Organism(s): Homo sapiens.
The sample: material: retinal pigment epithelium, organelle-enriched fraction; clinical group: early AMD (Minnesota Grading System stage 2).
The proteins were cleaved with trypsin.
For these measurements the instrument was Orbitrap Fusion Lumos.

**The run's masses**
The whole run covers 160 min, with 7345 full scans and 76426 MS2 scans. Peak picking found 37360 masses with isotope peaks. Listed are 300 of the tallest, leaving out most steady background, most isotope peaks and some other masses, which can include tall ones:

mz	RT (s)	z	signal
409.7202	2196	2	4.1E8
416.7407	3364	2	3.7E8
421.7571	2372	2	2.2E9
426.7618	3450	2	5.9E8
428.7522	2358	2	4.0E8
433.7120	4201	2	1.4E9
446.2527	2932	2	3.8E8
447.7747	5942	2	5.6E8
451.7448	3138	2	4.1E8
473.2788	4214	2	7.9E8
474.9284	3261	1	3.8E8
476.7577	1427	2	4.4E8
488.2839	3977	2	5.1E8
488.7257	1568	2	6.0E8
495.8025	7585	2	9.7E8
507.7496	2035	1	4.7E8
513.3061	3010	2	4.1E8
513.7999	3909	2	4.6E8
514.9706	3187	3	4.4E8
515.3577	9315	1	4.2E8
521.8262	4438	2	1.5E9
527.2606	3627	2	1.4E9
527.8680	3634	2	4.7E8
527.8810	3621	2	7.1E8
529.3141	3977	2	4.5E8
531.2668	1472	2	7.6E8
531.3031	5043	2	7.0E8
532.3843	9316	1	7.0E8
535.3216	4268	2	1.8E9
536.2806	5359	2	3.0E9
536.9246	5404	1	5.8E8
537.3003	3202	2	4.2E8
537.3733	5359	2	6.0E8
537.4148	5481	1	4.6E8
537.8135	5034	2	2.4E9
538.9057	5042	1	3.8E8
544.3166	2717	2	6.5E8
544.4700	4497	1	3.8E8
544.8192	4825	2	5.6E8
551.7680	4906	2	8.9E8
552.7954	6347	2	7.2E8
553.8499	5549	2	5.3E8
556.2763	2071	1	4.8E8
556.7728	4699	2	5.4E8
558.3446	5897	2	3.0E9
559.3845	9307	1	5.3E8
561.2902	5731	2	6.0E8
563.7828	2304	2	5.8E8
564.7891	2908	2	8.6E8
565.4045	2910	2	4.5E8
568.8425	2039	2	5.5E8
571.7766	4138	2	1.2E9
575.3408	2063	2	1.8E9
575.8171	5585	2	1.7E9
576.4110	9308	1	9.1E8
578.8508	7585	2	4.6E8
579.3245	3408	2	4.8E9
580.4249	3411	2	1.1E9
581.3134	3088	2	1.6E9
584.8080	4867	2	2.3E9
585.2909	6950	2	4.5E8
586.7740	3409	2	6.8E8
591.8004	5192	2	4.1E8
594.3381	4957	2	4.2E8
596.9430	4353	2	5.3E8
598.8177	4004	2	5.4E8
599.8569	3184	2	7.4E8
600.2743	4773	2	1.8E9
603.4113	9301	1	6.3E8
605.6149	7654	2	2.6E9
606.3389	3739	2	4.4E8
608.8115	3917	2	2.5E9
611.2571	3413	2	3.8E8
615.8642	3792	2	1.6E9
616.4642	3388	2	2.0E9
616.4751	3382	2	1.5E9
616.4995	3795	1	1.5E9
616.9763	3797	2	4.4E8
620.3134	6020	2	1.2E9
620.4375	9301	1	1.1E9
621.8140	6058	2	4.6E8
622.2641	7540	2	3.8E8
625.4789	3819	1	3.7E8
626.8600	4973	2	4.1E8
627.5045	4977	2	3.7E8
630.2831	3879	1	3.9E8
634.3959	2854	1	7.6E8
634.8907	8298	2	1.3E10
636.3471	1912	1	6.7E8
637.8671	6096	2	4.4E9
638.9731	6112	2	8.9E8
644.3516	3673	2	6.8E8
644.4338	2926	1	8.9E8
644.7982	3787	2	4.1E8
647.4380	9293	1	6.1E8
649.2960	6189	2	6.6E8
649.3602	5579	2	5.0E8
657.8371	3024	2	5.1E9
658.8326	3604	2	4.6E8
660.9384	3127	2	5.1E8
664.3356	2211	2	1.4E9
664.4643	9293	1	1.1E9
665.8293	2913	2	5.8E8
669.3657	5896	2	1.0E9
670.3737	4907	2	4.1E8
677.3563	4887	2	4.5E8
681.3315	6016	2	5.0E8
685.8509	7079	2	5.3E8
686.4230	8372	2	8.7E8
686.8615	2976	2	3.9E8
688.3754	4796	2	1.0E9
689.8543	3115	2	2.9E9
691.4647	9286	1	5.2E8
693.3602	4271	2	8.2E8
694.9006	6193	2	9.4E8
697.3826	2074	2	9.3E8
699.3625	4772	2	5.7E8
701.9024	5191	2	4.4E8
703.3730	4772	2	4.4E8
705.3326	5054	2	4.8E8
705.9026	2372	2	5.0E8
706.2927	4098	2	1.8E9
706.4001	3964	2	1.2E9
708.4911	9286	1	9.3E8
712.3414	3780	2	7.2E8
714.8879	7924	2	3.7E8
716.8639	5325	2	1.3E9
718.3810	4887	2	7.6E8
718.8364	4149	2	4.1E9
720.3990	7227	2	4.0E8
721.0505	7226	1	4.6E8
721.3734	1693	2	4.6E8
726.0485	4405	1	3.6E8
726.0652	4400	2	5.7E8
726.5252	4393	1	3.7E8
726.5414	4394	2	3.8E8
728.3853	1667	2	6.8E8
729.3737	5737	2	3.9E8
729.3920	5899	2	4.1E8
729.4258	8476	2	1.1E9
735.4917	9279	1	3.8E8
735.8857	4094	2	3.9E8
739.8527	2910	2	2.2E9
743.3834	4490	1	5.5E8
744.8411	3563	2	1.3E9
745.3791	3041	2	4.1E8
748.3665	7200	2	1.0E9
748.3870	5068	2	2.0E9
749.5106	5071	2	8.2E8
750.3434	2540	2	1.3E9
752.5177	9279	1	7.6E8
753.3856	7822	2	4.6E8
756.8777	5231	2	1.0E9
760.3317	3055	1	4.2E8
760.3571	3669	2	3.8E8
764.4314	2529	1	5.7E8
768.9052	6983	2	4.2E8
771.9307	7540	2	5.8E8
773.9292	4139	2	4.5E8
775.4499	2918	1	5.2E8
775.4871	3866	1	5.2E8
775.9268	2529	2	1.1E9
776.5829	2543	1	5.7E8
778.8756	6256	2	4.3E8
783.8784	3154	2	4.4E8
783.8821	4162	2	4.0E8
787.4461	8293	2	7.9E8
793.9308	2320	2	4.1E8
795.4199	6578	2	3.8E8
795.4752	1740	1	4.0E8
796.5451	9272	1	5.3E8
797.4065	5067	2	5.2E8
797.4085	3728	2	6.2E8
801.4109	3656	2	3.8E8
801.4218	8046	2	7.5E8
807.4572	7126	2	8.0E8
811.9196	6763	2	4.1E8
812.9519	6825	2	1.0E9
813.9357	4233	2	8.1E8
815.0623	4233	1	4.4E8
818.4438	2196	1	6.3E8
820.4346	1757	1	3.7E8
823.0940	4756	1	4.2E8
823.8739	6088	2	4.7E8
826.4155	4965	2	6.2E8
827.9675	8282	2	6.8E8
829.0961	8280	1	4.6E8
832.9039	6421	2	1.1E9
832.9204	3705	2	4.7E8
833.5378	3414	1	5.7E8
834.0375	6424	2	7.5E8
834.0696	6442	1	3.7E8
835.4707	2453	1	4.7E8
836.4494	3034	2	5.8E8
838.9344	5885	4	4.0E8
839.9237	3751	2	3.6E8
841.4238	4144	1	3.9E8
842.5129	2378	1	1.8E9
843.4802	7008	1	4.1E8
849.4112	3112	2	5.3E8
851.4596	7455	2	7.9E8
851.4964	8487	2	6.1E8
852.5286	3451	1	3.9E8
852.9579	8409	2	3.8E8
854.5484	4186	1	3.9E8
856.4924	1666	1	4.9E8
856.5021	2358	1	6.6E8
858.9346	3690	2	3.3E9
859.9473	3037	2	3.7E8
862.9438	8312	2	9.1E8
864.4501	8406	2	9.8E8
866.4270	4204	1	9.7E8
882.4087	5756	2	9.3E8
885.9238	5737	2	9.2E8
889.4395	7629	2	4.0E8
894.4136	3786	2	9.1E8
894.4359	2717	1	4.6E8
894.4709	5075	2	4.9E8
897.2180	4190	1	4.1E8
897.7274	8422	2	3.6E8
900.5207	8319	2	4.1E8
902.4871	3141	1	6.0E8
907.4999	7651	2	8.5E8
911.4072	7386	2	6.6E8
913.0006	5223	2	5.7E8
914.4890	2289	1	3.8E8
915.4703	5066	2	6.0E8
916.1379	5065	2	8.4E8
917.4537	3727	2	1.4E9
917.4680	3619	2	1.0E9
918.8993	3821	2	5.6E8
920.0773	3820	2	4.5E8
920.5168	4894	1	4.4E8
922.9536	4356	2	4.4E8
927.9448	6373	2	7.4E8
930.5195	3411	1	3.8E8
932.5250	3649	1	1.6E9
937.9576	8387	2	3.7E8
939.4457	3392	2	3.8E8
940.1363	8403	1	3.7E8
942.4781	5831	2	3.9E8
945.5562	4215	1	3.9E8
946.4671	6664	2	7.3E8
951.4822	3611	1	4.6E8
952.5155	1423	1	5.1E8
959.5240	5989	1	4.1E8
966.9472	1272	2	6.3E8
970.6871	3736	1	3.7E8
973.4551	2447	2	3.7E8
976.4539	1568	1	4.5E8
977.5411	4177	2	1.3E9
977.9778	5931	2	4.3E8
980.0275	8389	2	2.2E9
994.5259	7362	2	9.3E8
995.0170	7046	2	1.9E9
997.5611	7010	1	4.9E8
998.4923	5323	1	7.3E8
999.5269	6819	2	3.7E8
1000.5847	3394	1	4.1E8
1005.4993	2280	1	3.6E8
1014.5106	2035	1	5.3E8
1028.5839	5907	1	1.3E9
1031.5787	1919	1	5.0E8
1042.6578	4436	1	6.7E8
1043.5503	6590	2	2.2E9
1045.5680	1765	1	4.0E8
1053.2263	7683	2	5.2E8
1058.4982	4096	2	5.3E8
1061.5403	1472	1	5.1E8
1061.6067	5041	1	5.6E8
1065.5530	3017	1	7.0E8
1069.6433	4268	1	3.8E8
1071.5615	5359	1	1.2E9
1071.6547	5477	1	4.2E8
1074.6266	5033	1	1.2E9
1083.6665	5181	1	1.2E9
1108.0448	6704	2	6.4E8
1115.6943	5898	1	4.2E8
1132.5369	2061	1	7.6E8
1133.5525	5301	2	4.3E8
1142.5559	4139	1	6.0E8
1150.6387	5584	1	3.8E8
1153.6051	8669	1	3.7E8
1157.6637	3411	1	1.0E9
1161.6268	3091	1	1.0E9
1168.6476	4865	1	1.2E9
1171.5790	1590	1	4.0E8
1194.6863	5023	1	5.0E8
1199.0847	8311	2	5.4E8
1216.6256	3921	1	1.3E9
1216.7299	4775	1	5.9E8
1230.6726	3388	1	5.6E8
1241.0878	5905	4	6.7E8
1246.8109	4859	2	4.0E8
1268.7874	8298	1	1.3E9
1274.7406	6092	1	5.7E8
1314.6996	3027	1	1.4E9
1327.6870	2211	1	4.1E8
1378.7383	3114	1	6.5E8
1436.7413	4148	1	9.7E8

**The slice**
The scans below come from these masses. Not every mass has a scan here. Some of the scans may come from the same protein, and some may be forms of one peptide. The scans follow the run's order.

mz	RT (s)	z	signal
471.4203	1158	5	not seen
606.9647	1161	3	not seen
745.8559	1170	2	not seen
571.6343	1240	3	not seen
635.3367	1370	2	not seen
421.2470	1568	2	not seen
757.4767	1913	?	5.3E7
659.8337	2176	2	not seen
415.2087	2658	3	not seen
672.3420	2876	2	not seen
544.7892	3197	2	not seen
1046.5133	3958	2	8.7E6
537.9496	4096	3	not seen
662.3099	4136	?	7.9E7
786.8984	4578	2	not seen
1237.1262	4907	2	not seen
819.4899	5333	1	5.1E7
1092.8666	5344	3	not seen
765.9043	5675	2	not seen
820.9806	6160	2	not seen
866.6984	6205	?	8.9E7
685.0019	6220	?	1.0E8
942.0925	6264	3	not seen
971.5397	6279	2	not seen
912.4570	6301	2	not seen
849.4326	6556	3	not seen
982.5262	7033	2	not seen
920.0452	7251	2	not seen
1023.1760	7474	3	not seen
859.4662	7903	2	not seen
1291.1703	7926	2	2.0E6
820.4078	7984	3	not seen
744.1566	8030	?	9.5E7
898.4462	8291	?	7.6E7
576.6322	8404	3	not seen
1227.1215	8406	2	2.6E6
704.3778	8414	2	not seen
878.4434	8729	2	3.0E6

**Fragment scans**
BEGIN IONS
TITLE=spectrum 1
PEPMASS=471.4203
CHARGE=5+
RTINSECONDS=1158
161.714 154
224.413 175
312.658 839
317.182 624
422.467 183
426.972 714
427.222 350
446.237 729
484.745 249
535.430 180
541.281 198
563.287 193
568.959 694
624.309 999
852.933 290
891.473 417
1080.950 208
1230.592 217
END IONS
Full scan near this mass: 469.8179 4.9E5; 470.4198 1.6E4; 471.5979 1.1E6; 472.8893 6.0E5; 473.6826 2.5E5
First choice: no reliable match

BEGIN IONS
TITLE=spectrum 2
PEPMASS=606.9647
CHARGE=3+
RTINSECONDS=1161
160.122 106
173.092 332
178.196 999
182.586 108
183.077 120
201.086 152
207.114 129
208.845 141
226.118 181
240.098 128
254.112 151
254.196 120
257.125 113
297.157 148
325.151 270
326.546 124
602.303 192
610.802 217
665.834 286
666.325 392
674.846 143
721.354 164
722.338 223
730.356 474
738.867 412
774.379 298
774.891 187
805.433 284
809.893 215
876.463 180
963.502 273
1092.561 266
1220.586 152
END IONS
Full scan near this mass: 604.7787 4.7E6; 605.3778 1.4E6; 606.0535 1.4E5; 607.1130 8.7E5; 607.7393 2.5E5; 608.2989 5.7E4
First choice: EAAAQQQESATTQKAEK
Posterior probability: 0.99
Close rivals: none close
From: Rhodopsin (RHO, P08100)
Fragment matches:
730.356 y13-NH3++
738.867 y13++
666.325 y12-NH3++
173.092 a2
774.379 y14++
665.834 y12-H2O++
805.433 y7
963.502 y9
325.151 b4-H2O
1092.561 y10
610.802 y11++
809.893 y15++
602.303 y11-NH3++
876.463 y8
201.086 b2
1220.586 y11
254.112 b3-H2O
674.846 y12++
183.077 b2-H2O

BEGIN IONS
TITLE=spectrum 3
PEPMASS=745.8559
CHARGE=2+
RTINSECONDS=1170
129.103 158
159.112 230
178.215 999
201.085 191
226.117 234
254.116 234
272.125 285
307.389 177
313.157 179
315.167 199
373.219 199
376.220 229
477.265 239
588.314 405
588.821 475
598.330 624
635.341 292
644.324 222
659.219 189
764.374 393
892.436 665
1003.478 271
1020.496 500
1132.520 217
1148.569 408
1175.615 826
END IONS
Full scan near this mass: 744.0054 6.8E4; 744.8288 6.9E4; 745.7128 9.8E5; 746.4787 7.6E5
Against scan 2, this peptide measures about 328.18 Da lighter. Recurring here: scan 2's b2. Shifted by that mass: that scan's y7 to 477.265 (y4 here), y9 to 635.341 (y6 here), y10 to 764.374 (y7 here).
First choice: EAAAQQQESATTQK
Posterior probability: 0.99
Close rivals: none close
From: Rhodopsin (RHO, P08100)
Fragment matches:
892.436 y8
1020.496 y9
1148.569 y10
764.374 y7
635.341 y6
272.125 b3
1003.478 y9-NH3
477.265 y4
254.116 b3-H2O
376.220 y3
201.085 b2
129.103 y1-H2O

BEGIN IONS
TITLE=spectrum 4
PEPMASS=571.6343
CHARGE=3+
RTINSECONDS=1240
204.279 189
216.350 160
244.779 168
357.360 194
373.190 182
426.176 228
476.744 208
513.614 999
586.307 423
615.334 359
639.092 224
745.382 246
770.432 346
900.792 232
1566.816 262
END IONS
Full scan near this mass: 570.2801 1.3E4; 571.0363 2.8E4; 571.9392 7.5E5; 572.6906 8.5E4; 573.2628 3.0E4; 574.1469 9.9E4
First choice: TEPTLHKDLMEAISK
Posterior probability: 0.30
Close rivals: none close
Fragment matches:
586.307 y10++

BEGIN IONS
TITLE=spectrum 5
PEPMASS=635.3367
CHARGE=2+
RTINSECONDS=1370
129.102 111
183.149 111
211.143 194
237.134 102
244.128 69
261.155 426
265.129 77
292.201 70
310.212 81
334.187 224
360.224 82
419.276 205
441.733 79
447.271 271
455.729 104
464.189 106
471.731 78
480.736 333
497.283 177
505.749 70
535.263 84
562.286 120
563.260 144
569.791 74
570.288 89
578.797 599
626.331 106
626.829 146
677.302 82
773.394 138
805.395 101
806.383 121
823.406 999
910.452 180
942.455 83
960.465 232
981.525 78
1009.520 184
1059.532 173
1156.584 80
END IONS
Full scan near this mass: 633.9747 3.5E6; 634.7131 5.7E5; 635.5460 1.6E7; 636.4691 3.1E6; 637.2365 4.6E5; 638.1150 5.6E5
First choice: IPVHPNDHVNK
Posterior probability: 0.99
Close rivals: none close
From: Fumarate hydratase, mitochondrial (FH, P07954)
Fragment matches:
823.406 y7
578.797 y10++
261.155 y2
480.736 y8++
447.271 b4
960.465 y8
334.187 int(PVH)
419.276 a4
211.143 b2
1009.520 b9
910.452 b8
497.283 y4
1059.532 y9
626.829 precursor-NH3++
563.260 int(PNDHV)
773.394 b7
806.383 y7-NH3
562.286 b10++
183.149 a2
129.102 y1-H2O
626.331 precursor-H2O++
464.189 int(HPND)
455.729 b8++
237.134 int(VH)
805.395 y7-H2O
570.288 y10-NH3++
942.455 y8-H2O
360.224 y3
677.302 int(PNDHVN)
310.212 b3
1156.584 y10
981.525 a9
471.731 y8-H2O++
569.791 y10-H2O++
292.201 b3-H2O
244.128 y2-NH3

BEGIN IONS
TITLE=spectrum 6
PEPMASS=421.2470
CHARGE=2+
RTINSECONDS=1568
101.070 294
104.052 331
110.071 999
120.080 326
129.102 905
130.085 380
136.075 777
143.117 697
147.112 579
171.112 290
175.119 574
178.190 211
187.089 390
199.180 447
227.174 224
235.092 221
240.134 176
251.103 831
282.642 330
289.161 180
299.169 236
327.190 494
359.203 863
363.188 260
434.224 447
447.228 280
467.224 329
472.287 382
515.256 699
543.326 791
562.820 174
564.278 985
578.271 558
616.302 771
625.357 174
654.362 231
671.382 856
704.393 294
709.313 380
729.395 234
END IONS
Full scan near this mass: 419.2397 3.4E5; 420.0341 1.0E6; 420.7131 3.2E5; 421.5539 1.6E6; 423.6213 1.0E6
First choice: AVQALPSR
Posterior probability: 0.99
Close rivals: none close
From: Syntaxin-16 (STX16, O14662)
Fragment matches:
359.203 y3
671.382 y6
543.326 y5
143.117 a2
175.119 y1
327.190 y6-H2O++
472.287 y4
101.070 immonium Q
171.112 b2
299.169 b3
654.362 y6-NH3

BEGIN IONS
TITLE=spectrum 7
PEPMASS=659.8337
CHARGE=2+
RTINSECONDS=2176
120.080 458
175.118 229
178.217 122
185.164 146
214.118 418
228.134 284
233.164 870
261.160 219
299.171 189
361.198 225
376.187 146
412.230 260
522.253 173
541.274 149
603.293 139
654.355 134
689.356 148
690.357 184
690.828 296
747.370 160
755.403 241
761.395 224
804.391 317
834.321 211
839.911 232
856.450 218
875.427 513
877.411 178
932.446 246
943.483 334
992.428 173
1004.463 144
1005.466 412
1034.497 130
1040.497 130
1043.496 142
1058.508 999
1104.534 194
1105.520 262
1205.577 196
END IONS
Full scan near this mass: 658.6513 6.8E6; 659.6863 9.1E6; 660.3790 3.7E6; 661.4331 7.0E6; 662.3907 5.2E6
First choice: LFDSTTLEHQK
Posterior probability: 0.99
Close rivals: none close
From: Eukaryotic translation initiation factor 3 subunit I (EIF3I, Q13347)
Fragment matches:
1058.508 y9
233.164 a2
120.080 immonium F
943.483 y8
412.230 y3
755.403 y6
261.160 b2
856.450 y7
1205.577 y10
541.274 y4
376.187 b3
603.293 y10++
654.355 y5
1040.497 y9-H2O

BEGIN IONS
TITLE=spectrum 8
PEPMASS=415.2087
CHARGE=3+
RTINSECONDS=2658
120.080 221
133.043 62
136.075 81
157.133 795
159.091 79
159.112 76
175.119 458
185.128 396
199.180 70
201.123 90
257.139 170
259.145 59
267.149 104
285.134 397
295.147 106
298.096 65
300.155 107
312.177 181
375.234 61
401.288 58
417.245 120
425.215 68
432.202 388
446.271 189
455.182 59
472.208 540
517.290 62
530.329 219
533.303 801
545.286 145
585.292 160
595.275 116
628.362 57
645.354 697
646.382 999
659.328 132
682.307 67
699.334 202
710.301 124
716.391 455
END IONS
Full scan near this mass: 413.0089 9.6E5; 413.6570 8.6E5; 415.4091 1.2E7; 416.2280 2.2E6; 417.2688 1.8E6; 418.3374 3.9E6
First choice: HFFINIC(+57.02)HR
Posterior probability: 0.99
Close rivals: none close
From: Cation-independent mannose-6-phosphate receptor (IGF2R, P11717)
Fragment matches:
472.208 y3
175.119 y1
285.134 b2
432.202 b3
120.080 immonium F
699.334 y5
312.177 y2
257.139 a2
585.292 y4
545.286 b4
659.328 b5
295.147 y2-NH3
682.307 y5-NH3
517.290 a4
133.043 immonium C(cam)
455.182 y3-NH3
Likely also present: LADLIER (2+, m/z 415.24): b2 185.128, b3 300.155, y3 417.245, y4 530.329, y5 645.354, y6 716.391

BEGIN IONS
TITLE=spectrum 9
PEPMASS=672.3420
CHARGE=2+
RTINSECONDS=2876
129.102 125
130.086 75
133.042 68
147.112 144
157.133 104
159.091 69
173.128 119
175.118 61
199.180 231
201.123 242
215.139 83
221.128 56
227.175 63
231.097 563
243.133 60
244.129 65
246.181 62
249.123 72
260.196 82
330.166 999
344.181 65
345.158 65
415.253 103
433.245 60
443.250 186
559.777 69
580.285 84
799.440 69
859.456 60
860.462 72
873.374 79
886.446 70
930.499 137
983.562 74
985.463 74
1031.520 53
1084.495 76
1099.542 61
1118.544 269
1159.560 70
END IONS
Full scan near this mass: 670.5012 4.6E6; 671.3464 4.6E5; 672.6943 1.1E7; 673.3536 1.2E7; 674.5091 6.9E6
First choice: ALC(+57.02)LC(+57.02)HTVEIK
Posterior probability: 0.90
Close rivals: none close
From: Phospholipid-transporting ATPase IG (ATP11C, Q8NB49)
Fragment matches:
147.112 y1
129.102 y1-H2O
157.133 a2
580.285 y9++
260.196 y2
1084.495 b9
130.086 y1-NH3
886.446 y7
1159.560 y9
133.042 immonium C(cam)
345.158 b3

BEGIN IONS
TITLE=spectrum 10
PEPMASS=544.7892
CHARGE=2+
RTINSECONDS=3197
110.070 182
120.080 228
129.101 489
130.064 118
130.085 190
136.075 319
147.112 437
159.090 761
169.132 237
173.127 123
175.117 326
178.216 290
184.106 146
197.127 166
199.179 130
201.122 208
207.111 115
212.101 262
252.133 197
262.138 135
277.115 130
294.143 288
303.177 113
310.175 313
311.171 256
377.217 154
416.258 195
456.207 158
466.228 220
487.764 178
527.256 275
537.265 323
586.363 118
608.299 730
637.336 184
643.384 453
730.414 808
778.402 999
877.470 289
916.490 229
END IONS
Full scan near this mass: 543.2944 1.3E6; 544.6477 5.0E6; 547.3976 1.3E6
First choice: NPVGIAAGFDK
Posterior probability: 0.99
Close rivals: none close
From: Dihydroorotate dehydrogenase (quinone), mitochondrial (DHODH, Q02127)
Fragment matches:
778.402 y8
608.299 y6
129.101 y1-H2O
147.112 y1
537.265 y5
877.470 y9
294.143 b3-NH3
212.101 b2
311.171 b3
169.132 int(PV-CO)
120.080 immonium F
466.228 y4
130.085 y1-NH3
487.764 y10++
197.127 int(PV)
184.106 a2
262.138 y2

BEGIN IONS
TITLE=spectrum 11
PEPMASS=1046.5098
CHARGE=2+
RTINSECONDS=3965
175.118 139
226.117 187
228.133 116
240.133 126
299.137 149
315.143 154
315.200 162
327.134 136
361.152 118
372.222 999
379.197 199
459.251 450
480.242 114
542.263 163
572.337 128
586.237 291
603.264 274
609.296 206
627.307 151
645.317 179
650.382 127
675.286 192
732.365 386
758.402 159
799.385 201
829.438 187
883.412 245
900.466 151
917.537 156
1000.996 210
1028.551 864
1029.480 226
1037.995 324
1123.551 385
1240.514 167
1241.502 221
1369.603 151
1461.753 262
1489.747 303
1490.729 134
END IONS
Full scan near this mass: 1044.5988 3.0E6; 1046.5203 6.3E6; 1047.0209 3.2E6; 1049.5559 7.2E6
First choice: YYINVC(+57.02)RPLNPVPGC(+57.02)NR
Posterior probability: 0.90
Close rivals: none close
From: Cation-independent mannose-6-phosphate receptor (IGF2R, P11717)
Fragment matches:
1123.551 y10
1037.995 precursor-NH3++
1489.747 b12
586.237 y5-NH3
603.264 y5
1461.753 a12
799.385 y7
299.137 a2
175.118 y1
327.134 b2

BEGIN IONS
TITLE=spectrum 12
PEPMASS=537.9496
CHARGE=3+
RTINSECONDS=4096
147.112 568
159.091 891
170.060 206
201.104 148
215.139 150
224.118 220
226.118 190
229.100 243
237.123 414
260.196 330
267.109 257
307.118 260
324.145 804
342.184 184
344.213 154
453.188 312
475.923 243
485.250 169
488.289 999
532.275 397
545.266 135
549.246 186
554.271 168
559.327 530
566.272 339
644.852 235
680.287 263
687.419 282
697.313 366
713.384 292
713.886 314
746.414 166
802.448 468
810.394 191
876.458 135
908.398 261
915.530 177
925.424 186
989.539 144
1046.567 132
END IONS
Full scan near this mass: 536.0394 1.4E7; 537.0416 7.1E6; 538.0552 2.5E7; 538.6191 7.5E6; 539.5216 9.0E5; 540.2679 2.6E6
First choice: WAFTPLHEAAQKGR
Posterior probability: 0.60
Close rivals: none close
From: Poly [ADP-ribose] polymerase tankyrase-1 (TNKS, O95271) (or a close relative), if the peptide is right
Fragment matches:
488.289 y4
159.091 immonium W
559.327 y5
532.275 precursor-NH3+++
713.886 y13++ isotope
713.384 y13++
475.923 y13+++

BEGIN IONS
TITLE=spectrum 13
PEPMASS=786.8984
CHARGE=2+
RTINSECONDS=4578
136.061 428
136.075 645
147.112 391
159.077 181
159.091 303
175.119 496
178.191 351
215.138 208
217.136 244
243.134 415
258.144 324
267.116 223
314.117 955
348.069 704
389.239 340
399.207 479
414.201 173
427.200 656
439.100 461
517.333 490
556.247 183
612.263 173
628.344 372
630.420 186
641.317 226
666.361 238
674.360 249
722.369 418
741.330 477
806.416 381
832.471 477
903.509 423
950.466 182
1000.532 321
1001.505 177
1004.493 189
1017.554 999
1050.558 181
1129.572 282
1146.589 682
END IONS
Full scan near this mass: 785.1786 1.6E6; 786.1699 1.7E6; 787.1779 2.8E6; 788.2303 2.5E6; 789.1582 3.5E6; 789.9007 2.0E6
First choice: (-17.03)-QAMLENASDIKLEK
Posterior probability: 0.99
Close rivals: none close
From: ATP-binding cassette sub-family F member 1 (ABCF1, Q8NE71)
Fragment matches:
1017.554 y9
314.117 b3
1146.589 y10
427.200 b4
517.333 y4
399.207 a4
832.471 y7
741.330 b7
903.509 y8
722.369 y13-H2O++
243.134 int(LE)
147.112 y1
389.239 y3
258.144 y2-H2O
1000.532 y9-NH3
1129.572 y10-NH3
215.138 int(LE-CO)
630.420 y5
556.247 b5
159.077 int(AS)

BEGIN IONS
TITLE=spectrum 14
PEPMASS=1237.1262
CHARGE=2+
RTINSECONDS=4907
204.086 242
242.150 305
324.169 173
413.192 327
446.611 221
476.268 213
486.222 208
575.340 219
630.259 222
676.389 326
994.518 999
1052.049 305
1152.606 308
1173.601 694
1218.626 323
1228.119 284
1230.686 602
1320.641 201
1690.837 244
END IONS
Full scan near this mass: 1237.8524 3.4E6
First choice: IQEDPSLC(+57.02)GDKPSISAVTVELSK
Posterior probability: 0.90
Close rivals: none close
From: COMM domain-containing protein 9 (COMMD9, Q9P000)
Fragment matches:
994.518 y19++
1230.686 y12
676.389 y6
242.150 b2
1052.049 y20++
1228.119 precursor-H2O++
1690.837 y16
630.259 int(PSLC(+57.02)GD)
575.340 y5
476.268 y4
486.222 b4

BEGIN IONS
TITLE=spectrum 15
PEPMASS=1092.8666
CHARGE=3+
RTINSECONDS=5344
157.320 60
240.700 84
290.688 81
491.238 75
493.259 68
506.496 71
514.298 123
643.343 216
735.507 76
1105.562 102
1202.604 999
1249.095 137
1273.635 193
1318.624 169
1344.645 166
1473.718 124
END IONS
First choice: (-17.03)-QTPSGPTKPSEGPAKVEEEAAPSIFDEPLER
Posterior probability: 0.90
Close rivals: none close
From: Leiomodin-1 (LMOD1, P29536)
Fragment matches:
1202.604 y10
643.343 y5
1273.635 y11
1318.624 b14
1249.095 y23++
1473.718 y13
514.298 y4
1105.562 y9

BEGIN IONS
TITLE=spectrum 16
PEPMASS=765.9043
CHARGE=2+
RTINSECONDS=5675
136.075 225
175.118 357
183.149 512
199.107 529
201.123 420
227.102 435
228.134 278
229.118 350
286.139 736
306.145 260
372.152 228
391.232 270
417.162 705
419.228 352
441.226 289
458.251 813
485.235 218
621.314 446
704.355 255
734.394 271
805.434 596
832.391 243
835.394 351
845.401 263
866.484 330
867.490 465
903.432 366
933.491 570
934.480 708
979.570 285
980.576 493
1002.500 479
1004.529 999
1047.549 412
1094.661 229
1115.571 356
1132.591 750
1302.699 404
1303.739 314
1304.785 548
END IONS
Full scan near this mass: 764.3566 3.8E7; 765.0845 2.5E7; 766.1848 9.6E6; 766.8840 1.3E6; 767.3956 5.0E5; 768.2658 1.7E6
First choice: VEGLQAQALYPWR
Posterior probability: 0.99
Close rivals: none close
From: Intersectin-1 (ITSN1, Q15811)
Fragment matches:
1004.529 y8
458.251 y3
1132.591 y9
286.139 b3
805.434 y6
933.491 y7
621.314 y4
201.123 a2
1302.699 y11
175.118 y1
1115.571 y9-NH3
229.118 b2
441.226 y3-NH3
734.394 y5
136.075 immonium Y
Likely also present: DAANILVMGVENSAK (2+, m/z 766.39): b4 372.152, y4 419.228, b5 485.235, y7 704.355, y8 835.394, y10 1047.549

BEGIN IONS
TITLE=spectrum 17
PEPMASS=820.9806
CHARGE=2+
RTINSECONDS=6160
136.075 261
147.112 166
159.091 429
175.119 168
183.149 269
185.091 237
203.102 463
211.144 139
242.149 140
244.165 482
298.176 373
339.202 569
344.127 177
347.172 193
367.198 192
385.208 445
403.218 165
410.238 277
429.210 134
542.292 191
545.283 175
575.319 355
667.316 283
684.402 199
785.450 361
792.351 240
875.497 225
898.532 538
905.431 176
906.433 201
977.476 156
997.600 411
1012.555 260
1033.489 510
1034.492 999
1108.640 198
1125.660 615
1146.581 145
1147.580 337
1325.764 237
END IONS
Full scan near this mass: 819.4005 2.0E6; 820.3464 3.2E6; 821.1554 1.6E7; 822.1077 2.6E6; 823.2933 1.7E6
First choice: TTLSIQVLTAQQLPK
Posterior probability: 0.99
Close rivals: none close
From: 1-phosphatidylinositol 4,5-bisphosphate phosphodiesterase delta-3 (PLCD3, Q8N3E9)
Fragment matches:
1125.660 y10
339.202 int(QLP)
898.532 y8
244.165 y2
203.102 b2
385.208 b4-H2O
997.600 y9
298.176 b3-H2O
785.450 y7
183.149 int(LP-CO)
185.091 b2-H2O
1325.764 y12
684.402 y6
1108.640 y10-NH3
147.112 y1
403.218 b4
242.149 int(IQ)
211.144 int(LP)
429.210 int(TAQQ)
Likely also present: YGSWLGAISC(+57.02)PIC(+57.02)R (2+, m/z 820.39): y1 175.119, y4 545.283, y6 792.351, y7 905.431, y9 1033.489

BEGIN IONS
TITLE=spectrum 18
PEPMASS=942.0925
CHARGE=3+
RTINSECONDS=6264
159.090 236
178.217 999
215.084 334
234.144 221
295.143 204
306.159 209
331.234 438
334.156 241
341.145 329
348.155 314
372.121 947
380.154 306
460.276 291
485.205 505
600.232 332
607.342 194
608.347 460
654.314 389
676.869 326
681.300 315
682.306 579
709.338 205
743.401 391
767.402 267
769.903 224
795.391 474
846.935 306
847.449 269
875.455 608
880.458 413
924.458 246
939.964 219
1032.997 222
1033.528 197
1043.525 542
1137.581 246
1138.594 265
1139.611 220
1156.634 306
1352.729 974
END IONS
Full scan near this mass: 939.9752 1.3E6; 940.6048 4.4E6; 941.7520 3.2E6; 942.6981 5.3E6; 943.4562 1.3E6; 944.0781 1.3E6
First choice: C(+39.99)VELDC(+57.02)WEGPGGEPVIYHGHTLTSK
Posterior probability: 0.70
Close rivals: none close
From: 1-phosphatidylinositol 4,5-bisphosphate phosphodiesterase delta-3 (PLCD3, Q8N3E9), if the peptide is right
Fragment matches:
1352.729 y12
372.121 b3
875.455 y17++
1043.525 y9
485.205 b4
880.458 y8
743.401 y7
215.084 a2
600.232 b5
341.145 int(EGPG)
676.869 y12++
846.935 y16++
1138.594 y10-H2O
159.090 immonium W
769.903 y14++
1032.997 y19++
234.144 y2
939.964 y18++

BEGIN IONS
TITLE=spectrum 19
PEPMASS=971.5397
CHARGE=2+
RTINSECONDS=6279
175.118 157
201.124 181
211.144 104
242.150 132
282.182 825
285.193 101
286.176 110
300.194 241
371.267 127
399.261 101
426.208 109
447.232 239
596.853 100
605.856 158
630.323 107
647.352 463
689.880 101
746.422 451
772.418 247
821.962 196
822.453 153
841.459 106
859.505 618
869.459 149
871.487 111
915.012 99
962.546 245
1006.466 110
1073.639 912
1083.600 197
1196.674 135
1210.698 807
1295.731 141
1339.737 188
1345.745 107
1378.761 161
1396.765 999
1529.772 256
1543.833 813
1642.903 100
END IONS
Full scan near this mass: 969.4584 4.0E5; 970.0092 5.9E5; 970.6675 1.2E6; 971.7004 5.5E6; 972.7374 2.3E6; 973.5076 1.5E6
First choice: LSVVFGEHTLLVTVSGQR
Posterior probability: 0.99
Close rivals: none close
From: Ragulator complex protein LAMTOR4 (LAMTOR4, Q0VGL1)
Fragment matches:
1073.639 y10
282.182 b3-H2O
1543.833 y14
1210.698 y11
859.505 y8
647.352 y6
746.422 y7
772.418 y14++
962.546 precursor-H2O++
300.194 b3
447.232 y4
1083.600 b10
821.962 y15++
1339.737 y12
201.124 b2
1378.761 b13-H2O
605.856 y11++
175.118 y1
869.459 b8
1295.731 b12
1196.674 b11
371.267 a4
871.487 y16++
286.176 int(SVV)
630.323 y6-NH3
841.459 a8
689.880 y13-H2O++
399.261 b4
1642.903 y15
596.853 y11-H2O++
915.012 y17++

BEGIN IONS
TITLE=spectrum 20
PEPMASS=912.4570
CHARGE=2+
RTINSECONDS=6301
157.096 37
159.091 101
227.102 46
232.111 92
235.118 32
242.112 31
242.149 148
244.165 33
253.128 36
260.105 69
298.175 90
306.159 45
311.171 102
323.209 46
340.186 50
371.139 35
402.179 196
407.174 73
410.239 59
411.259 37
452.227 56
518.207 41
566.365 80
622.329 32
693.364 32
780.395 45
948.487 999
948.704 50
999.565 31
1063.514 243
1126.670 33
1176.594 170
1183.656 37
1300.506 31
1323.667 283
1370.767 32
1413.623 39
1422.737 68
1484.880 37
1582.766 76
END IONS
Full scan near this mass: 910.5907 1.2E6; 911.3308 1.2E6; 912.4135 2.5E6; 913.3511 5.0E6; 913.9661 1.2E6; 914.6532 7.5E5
First choice: LQC(+57.02)VFLDPASAGIGYGR
Posterior probability: 0.99
Close rivals: none close
From: Rho GTPase-activating protein 35 (ARHGAP35, Q9NRY4)
Fragment matches:
948.487 y10
1323.667 y13
1063.514 y11
402.179 b3
1176.594 y12
242.149 b2
232.111 int(C(+57.02)V-CO)
1582.766 y15
407.174 int(C(+57.02)VF)
260.105 int(C(+57.02)V)
1422.737 y14
452.227 y4
780.395 y8
622.329 y6
693.364 y7

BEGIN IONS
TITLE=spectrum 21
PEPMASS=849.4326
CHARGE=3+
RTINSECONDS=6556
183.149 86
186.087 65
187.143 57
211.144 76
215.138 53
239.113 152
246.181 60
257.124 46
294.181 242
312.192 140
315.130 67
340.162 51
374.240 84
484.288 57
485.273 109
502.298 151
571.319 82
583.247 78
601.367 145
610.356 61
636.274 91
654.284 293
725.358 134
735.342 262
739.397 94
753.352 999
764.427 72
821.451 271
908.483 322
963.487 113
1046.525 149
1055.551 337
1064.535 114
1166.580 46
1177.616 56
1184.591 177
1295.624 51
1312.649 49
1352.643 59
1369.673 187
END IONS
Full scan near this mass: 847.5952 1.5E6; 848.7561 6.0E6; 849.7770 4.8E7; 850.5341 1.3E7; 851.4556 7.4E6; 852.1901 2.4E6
First choice: THTQDAVPLTLGQEFSGYVQQVK
Posterior probability: 0.99
Close rivals: none close
From: Fumarate hydratase, mitochondrial (FH, P07954)
Fragment matches:
753.352 b7
1055.551 y9
908.483 y8
654.284 b6
821.451 y7
735.342 b7-H2O
294.181 int(PLT-H2O)
1369.673 y12
1184.591 y10
239.113 b2
502.298 y4
1046.525 b10-H2O
601.367 y5
312.192 int(PLT)
725.358 a7
1064.535 b10
963.487 b9
485.273 y4-NH3
636.274 b6-H2O
183.149 int(PL-CO)
374.240 y3
583.247 b5
211.144 int(PL)
764.427 y6
315.130 int(QDA)
186.087 int(GQ)
610.356 int(PLTLGQ)
246.181 y2
1352.643 y12-NH3
484.288 y4-H2O
187.143 int(LT-CO)
1177.616 b11
215.138 int(LT)
340.162 b3
1295.624 y11-NH3
1312.649 y11
257.124 int(QQ)
1166.580 y10-H2O

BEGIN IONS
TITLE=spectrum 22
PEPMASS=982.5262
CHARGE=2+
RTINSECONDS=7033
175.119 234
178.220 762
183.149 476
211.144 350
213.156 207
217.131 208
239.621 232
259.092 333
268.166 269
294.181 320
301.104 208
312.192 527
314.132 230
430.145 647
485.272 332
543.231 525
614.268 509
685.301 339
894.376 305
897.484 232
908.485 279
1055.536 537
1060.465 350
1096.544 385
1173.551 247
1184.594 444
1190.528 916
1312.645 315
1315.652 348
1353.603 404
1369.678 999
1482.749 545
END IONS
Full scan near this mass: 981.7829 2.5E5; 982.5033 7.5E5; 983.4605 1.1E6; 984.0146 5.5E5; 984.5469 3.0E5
Compared with scan 21, this peptide measures about 582.24 Da lighter. Recurring here: that scan's y8, y9, y10, y11 and y12.
First choice: AVPLTLGQEFSGYVQQVK
Posterior probability: 0.90
Close rivals: none close
From: Fumarate hydratase, mitochondrial (FH, P07954)
Fragment matches:
1369.678 y12
1482.749 y13
1055.536 y9
312.192 int(PLT)
1184.594 y10
485.272 y4-NH3
294.181 int(PLT-H2O)
1312.645 y11
908.485 y8
268.166 b3
897.484 y16++

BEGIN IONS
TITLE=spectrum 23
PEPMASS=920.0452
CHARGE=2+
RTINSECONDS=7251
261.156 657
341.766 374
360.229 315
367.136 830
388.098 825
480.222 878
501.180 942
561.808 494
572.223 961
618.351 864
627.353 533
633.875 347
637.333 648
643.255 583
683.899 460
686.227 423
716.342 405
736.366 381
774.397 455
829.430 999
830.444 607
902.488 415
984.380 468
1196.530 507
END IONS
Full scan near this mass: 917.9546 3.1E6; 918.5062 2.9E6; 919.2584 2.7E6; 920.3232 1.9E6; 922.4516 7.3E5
First choice: DNHLVHLPLTLILVNK
Posterior probability: 0.99
Close rivals: none close
From: Rho GTPase-activating protein 35 (ARHGAP35, Q9NRY4)
Fragment matches:
829.430 b7
480.222 b4
618.351 b11-H2O++
367.136 b3
261.156 y2
627.353 b11++
561.808 b10-H2O++
683.899 b12++
716.342 b6
360.229 y3

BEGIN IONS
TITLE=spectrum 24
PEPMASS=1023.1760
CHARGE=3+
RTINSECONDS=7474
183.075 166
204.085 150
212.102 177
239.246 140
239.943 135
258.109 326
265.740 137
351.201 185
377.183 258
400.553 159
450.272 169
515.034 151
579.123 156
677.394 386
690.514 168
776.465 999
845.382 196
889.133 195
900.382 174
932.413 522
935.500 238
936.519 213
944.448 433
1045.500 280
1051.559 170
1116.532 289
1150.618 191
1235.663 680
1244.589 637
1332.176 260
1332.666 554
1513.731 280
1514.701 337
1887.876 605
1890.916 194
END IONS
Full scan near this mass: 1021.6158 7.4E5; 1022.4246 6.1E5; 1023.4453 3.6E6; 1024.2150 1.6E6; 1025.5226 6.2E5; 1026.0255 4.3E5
First choice: EAGFPPGVVNIVPGYGPTAGAAISSHMDIDK
Posterior probability: 0.90
Close rivals: none close
From: Aldehyde dehydrogenase 1A1 (ALDH1A1, P00352)
Fragment matches:
1244.589 y12
1887.876 y19
1332.666 y27++ isotope
932.413 y8
944.448 y19++
258.109 b3
1116.532 y10
1513.731 y15
1045.500 y9
1332.176 y27++
845.382 y7
351.201 int(PPGV)
450.272 int(PPGVV)
183.075 b2-H2O

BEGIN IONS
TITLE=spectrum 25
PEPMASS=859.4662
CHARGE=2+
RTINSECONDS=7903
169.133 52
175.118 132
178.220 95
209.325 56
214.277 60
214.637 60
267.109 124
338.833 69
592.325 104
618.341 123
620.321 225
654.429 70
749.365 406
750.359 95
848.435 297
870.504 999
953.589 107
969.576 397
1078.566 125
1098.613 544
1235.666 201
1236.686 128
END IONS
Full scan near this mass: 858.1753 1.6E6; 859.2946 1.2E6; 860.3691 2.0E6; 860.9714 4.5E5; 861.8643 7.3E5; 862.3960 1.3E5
First choice: C(+39.99)LLLHEVPTGEIVVR
Posterior probability: 0.35
Close rivals: none close
From: Intersectin-1 (ITSN1, Q15811), if the peptide is right
Fragment matches:
870.504 y8
1098.613 y10
749.365 b6
969.576 y9
848.435 b7
620.321 b5
1235.666 y11
175.118 y1
267.109 int(HE)
618.341 y11++
592.325 a5

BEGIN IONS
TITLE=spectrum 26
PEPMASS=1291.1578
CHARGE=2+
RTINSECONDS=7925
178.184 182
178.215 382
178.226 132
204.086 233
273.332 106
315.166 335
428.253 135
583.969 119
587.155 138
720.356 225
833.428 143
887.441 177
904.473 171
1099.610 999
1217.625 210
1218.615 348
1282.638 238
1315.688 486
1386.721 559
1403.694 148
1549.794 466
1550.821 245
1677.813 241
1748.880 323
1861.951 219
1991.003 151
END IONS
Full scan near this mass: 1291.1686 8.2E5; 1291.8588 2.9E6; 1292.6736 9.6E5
First choice: TNVLYELAQYASEPSEQELLRK
Posterior probability: 0.90
Close rivals: none close
From: NADPH--cytochrome P450 reductase (POR, P16435)
Fragment matches:
1099.610 y9
1386.721 y12
1315.688 y11
1549.794 y13
315.166 b3
1748.880 y15
1677.813 y14
1282.638 precursor-NH3++
720.356 b6
1861.951 y16
887.441 b8-NH3
904.473 b8
1991.003 y17
833.428 b7
428.253 b4

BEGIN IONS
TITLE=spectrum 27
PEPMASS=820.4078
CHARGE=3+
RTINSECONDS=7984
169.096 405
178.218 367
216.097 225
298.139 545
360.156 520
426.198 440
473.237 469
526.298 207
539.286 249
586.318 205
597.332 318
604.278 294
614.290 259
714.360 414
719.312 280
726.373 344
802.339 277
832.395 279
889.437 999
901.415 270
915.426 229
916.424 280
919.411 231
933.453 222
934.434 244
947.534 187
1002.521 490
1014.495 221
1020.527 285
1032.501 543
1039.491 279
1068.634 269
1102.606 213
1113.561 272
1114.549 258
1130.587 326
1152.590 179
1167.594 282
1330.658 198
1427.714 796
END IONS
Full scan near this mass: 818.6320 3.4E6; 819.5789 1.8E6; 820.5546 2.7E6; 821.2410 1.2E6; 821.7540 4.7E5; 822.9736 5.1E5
First choice: IPFDLMDTVPAEQLYEAHLEK
Posterior probability: 0.99
Close rivals: none close
From: Rho GTPase-activating protein 35 (ARHGAP35, Q9NRY4)
Fragment matches:
889.437 y7
1427.714 y12
298.139 int(PAE)
1032.501 b9
360.156 int(PFD)
1002.521 y8
473.237 b4
426.198 int(PAEQ)
714.360 y12++
169.096 int(PA)
726.373 y6
1130.587 y9
597.332 y5
604.278 int(PFDLM)
832.395 b7
1113.561 y9-NH3
915.426 b8-H2O
1014.495 b9-H2O
526.298 y4
586.318 b5
1330.658 y11

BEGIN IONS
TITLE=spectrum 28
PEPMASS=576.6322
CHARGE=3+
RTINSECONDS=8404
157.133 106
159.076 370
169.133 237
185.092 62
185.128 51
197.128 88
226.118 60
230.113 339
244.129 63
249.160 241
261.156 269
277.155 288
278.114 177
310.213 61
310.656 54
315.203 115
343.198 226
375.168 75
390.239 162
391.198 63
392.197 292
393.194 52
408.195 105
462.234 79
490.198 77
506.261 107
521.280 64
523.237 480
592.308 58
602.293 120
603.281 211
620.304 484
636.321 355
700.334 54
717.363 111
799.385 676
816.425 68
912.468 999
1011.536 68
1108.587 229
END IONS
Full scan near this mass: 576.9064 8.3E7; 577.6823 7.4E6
First choice: SAAIYNPVIYIMMNK
Posterior probability: 0.99
Close rivals: none close
From: Rhodopsin (RHO, P08100)
Fragment matches:
912.468 y7
799.385 y6
620.304 b6
523.237 y4
159.076 b2
636.321 y5
230.113 b3
392.197 y3
277.155 int(IY)
261.156 y2
249.160 int(IY-CO)
169.133 int(PV-CO)
1108.587 y9
343.198 b4
603.281 b6-NH3
278.114 int(YN)
390.239 int(IYI)
602.293 b6-H2O
315.203 a4
717.363 b7
506.261 b5
157.133 int(AI-CO)
408.195 int(YIM)
197.128 int(PV)
462.234 int(AIYN)
375.168 y3-NH3
1011.536 y8
816.425 b8
521.280 int(IYIM)
391.198 int(IYN)
244.129 y2-NH3
310.213 int(PVI)
592.308 a6
700.334 b7-NH3
185.128 int(AI)

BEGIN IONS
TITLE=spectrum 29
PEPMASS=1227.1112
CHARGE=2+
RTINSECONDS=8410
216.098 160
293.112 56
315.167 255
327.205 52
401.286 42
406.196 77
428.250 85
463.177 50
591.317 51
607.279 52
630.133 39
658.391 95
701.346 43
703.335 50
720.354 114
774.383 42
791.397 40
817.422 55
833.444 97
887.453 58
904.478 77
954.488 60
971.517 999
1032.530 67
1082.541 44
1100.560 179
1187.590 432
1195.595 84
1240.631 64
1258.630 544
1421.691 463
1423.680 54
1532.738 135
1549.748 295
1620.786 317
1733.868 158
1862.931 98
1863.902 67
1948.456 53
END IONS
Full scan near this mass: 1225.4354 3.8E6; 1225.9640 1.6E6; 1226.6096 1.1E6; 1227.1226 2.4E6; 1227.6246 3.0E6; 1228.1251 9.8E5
Relative to scan 26, the neutral mass is about 128.09 Da lighter. The peaks in common include that scan's b3, b4, b6, b7 and b8. Shifted by that mass: scan 26's y9 to 971.517 (y8 here), y11 to 1187.590 (y10 here), y12 to 1258.630 (y11 here), y13 to 1421.691 (y12 here), y14 to 1549.748 (y13 here).
First choice: TNVLYELAQYASEPSEQELLR
Posterior probability: 0.99
Close rivals: none close
From: NADPH--cytochrome P450 reductase (POR, P16435)
Fragment matches:
971.517 y8
1258.630 y11
1421.691 y12
1187.590 y10
1620.786 y14
1549.748 y13
315.167 b3
1100.560 y9
216.098 b2
1733.868 y15
1532.738 y13-NH3
720.354 b6
1862.931 y16
833.444 b7
658.391 y5
428.250 b4
1195.595 b10
904.478 b8
406.196 int(LYE)
1032.530 b9
1240.631 y11-H2O
954.488 y8-NH3
887.453 b8-NH3
293.112 int(YE)
327.205 int(NVL)
591.317 b5
703.335 b6-NH3
1082.541 y9-H2O
401.286 y3

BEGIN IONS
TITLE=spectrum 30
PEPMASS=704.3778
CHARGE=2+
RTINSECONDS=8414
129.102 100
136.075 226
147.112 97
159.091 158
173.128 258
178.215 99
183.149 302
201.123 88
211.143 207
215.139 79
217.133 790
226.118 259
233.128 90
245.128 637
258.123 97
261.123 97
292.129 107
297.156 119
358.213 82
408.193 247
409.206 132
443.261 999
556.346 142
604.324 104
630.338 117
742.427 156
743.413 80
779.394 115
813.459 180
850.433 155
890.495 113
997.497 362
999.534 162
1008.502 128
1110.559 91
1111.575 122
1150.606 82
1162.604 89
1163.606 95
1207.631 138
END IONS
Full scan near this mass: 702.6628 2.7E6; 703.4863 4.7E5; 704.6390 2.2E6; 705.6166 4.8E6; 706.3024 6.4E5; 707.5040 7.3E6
First choice: SLPLFAFLNEEK
Posterior probability: 0.90
Close rivals: none close
From: Myotubularin (MTM1, Q13496)
Fragment matches:
997.497 y8
173.128 a2
850.433 y7
1207.631 y10
779.394 y6
604.324 y10++
129.102 y1-H2O
147.112 y1
201.123 b2

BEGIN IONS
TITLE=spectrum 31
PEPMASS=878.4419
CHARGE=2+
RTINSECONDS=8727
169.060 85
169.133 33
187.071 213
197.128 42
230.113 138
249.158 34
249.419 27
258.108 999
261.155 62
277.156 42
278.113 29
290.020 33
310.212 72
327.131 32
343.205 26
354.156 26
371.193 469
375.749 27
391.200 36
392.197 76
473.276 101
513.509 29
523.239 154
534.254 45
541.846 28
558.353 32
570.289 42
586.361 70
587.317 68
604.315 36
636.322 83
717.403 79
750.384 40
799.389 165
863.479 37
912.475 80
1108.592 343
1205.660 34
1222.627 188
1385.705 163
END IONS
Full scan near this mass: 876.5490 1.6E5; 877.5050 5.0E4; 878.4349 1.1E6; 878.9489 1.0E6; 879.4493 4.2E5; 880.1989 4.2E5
Against scan 28, this peptide measures about 27.99 Da heavier. Shared peaks include scan 28's y2, y3, y4, y5, y6, y7 and y9. Shifted by that mass: that scan's b2 to 187.071, b3 to 258.108, b4 to 371.193, b5 to 534.254.
First choice: (+27.99)-SAAIYNPVIYIMMNK
Posterior probability: 0.80
Close rivals: S(+27.99)AAIYNPVIYIMMNK (confidence 0.10)
From: Rhodopsin (RHO, P08100)
Fragment matches (best match):
258.108 b3
371.193 b4
1108.592 y9
187.071 b2
1222.627 y10
799.389 y6
1385.705 y11
523.239 y4
230.113 a3
473.276 int(PVIY)
169.060 b2-H2O
636.322 y5
912.475 y7
717.403 int(PVIYIM)
392.197 y3
310.212 int(PVI)
586.361 int(PVIYI)
261.155 y2
534.254 b5
277.156 int(IY)
197.128 int(PV)
391.200 int(IYN)
249.158 int(IY-CO)
169.133 int(PV-CO)
278.113 int(YN)

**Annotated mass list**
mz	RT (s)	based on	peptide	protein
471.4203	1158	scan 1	no label	-
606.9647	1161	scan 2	EAAAQQQESATTQKAEK	RHO
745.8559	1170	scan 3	EAAAQQQESATTQK	RHO
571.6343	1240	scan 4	TEPTLHKDLMEAISK (only a guess)	-
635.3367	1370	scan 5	IPVHPNDHVNK	FH
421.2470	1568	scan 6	AVQALPSR	STX16
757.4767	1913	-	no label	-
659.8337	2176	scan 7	LFDSTTLEHQK	EIF3I
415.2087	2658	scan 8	HFFINIC(+57.02)HR	IGF2R
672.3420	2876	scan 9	ALC(+57.02)LC(+57.02)HTVEIK	ATP11C
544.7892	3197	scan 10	NPVGIAAGFDK	DHODH
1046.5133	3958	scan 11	YYINVC(+57.02)RPLNPVPGC(+57.02)NR	IGF2R
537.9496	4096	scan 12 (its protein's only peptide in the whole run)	WAFTPLHEAAQKGR (uncertain)	TNKS (or a close relative), if the peptide is right (rests on one peptide)
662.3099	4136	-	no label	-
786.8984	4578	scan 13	(-17.03)-QAMLENASDIKLEK	ABCF1
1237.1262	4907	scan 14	IQEDPSLC(+57.02)GDKPSISAVTVELSK	COMMD9
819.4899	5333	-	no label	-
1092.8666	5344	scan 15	(-17.03)-QTPSGPTKPSEGPAKVEEEAAPSIFDEPLER	LMOD1
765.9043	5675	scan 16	VEGLQAQALYPWR	ITSN1
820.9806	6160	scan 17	TTLSIQVLTAQQLPK	PLCD3
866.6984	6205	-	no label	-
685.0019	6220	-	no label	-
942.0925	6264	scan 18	C(+39.99)VELDC(+57.02)WEGPGGEPVIYHGHTLTSK (uncertain)	PLCD3, if the peptide is right
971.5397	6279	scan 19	LSVVFGEHTLLVTVSGQR	LAMTOR4
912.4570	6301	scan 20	LQC(+57.02)VFLDPASAGIGYGR	ARHGAP35
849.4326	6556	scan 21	THTQDAVPLTLGQEFSGYVQQVK	FH
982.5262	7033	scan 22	AVPLTLGQEFSGYVQQVK	FH
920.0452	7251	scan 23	DNHLVHLPLTLILVNK	ARHGAP35
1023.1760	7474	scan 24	EAGFPPGVVNIVPGYGPTAGAAISSHMDIDK	ALDH1A1
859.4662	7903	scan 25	C(+39.99)LLLHEVPTGEIVVR (only a guess)	ITSN1, if the peptide is right
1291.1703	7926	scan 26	TNVLYELAQYASEPSEQELLRK	POR
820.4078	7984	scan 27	IPFDLMDTVPAEQLYEAHLEK	ARHGAP35
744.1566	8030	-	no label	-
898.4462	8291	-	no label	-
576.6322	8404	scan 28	SAAIYNPVIYIMMNK	RHO
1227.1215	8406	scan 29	TNVLYELAQYASEPSEQELLR	POR
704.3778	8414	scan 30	SLPLFAFLNEEK	MTM1
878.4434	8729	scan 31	(+27.99)-SAAIYNPVIYIMMNK (site uncertain)	RHO

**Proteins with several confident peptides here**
- Scans 2, 3, 28 and 31: 3 peptides of Rhodopsin (RHO, P08100). These scans cover residues 232-248 and 297-311 of its 348 residues.
- Scans 5, 21 and 22: 3 peptides of Fumarate hydratase, mitochondrial (FH, P07954). These scans cover residues 173-183 and 234-256 of its 510 residues.
- Scans 8 and 11: 2 peptides of Cation-independent mannose-6-phosphate receptor (IGF2R, P11717). These scans cover residues 513-521 and 809-825 of its 2491 residues.
- Scans 20, 23 and 27: 3 peptides of Rho GTPase-activating protein 35 (ARHGAP35, Q9NRY4). These scans cover residues 402-422, 690-705 and 728-744 of its 1499 residues.
- Scans 26 and 29: 2 peptides of NADPH--cytochrome P450 reductase (POR, P16435). These scans cover residues 383-404 of its 677 residues.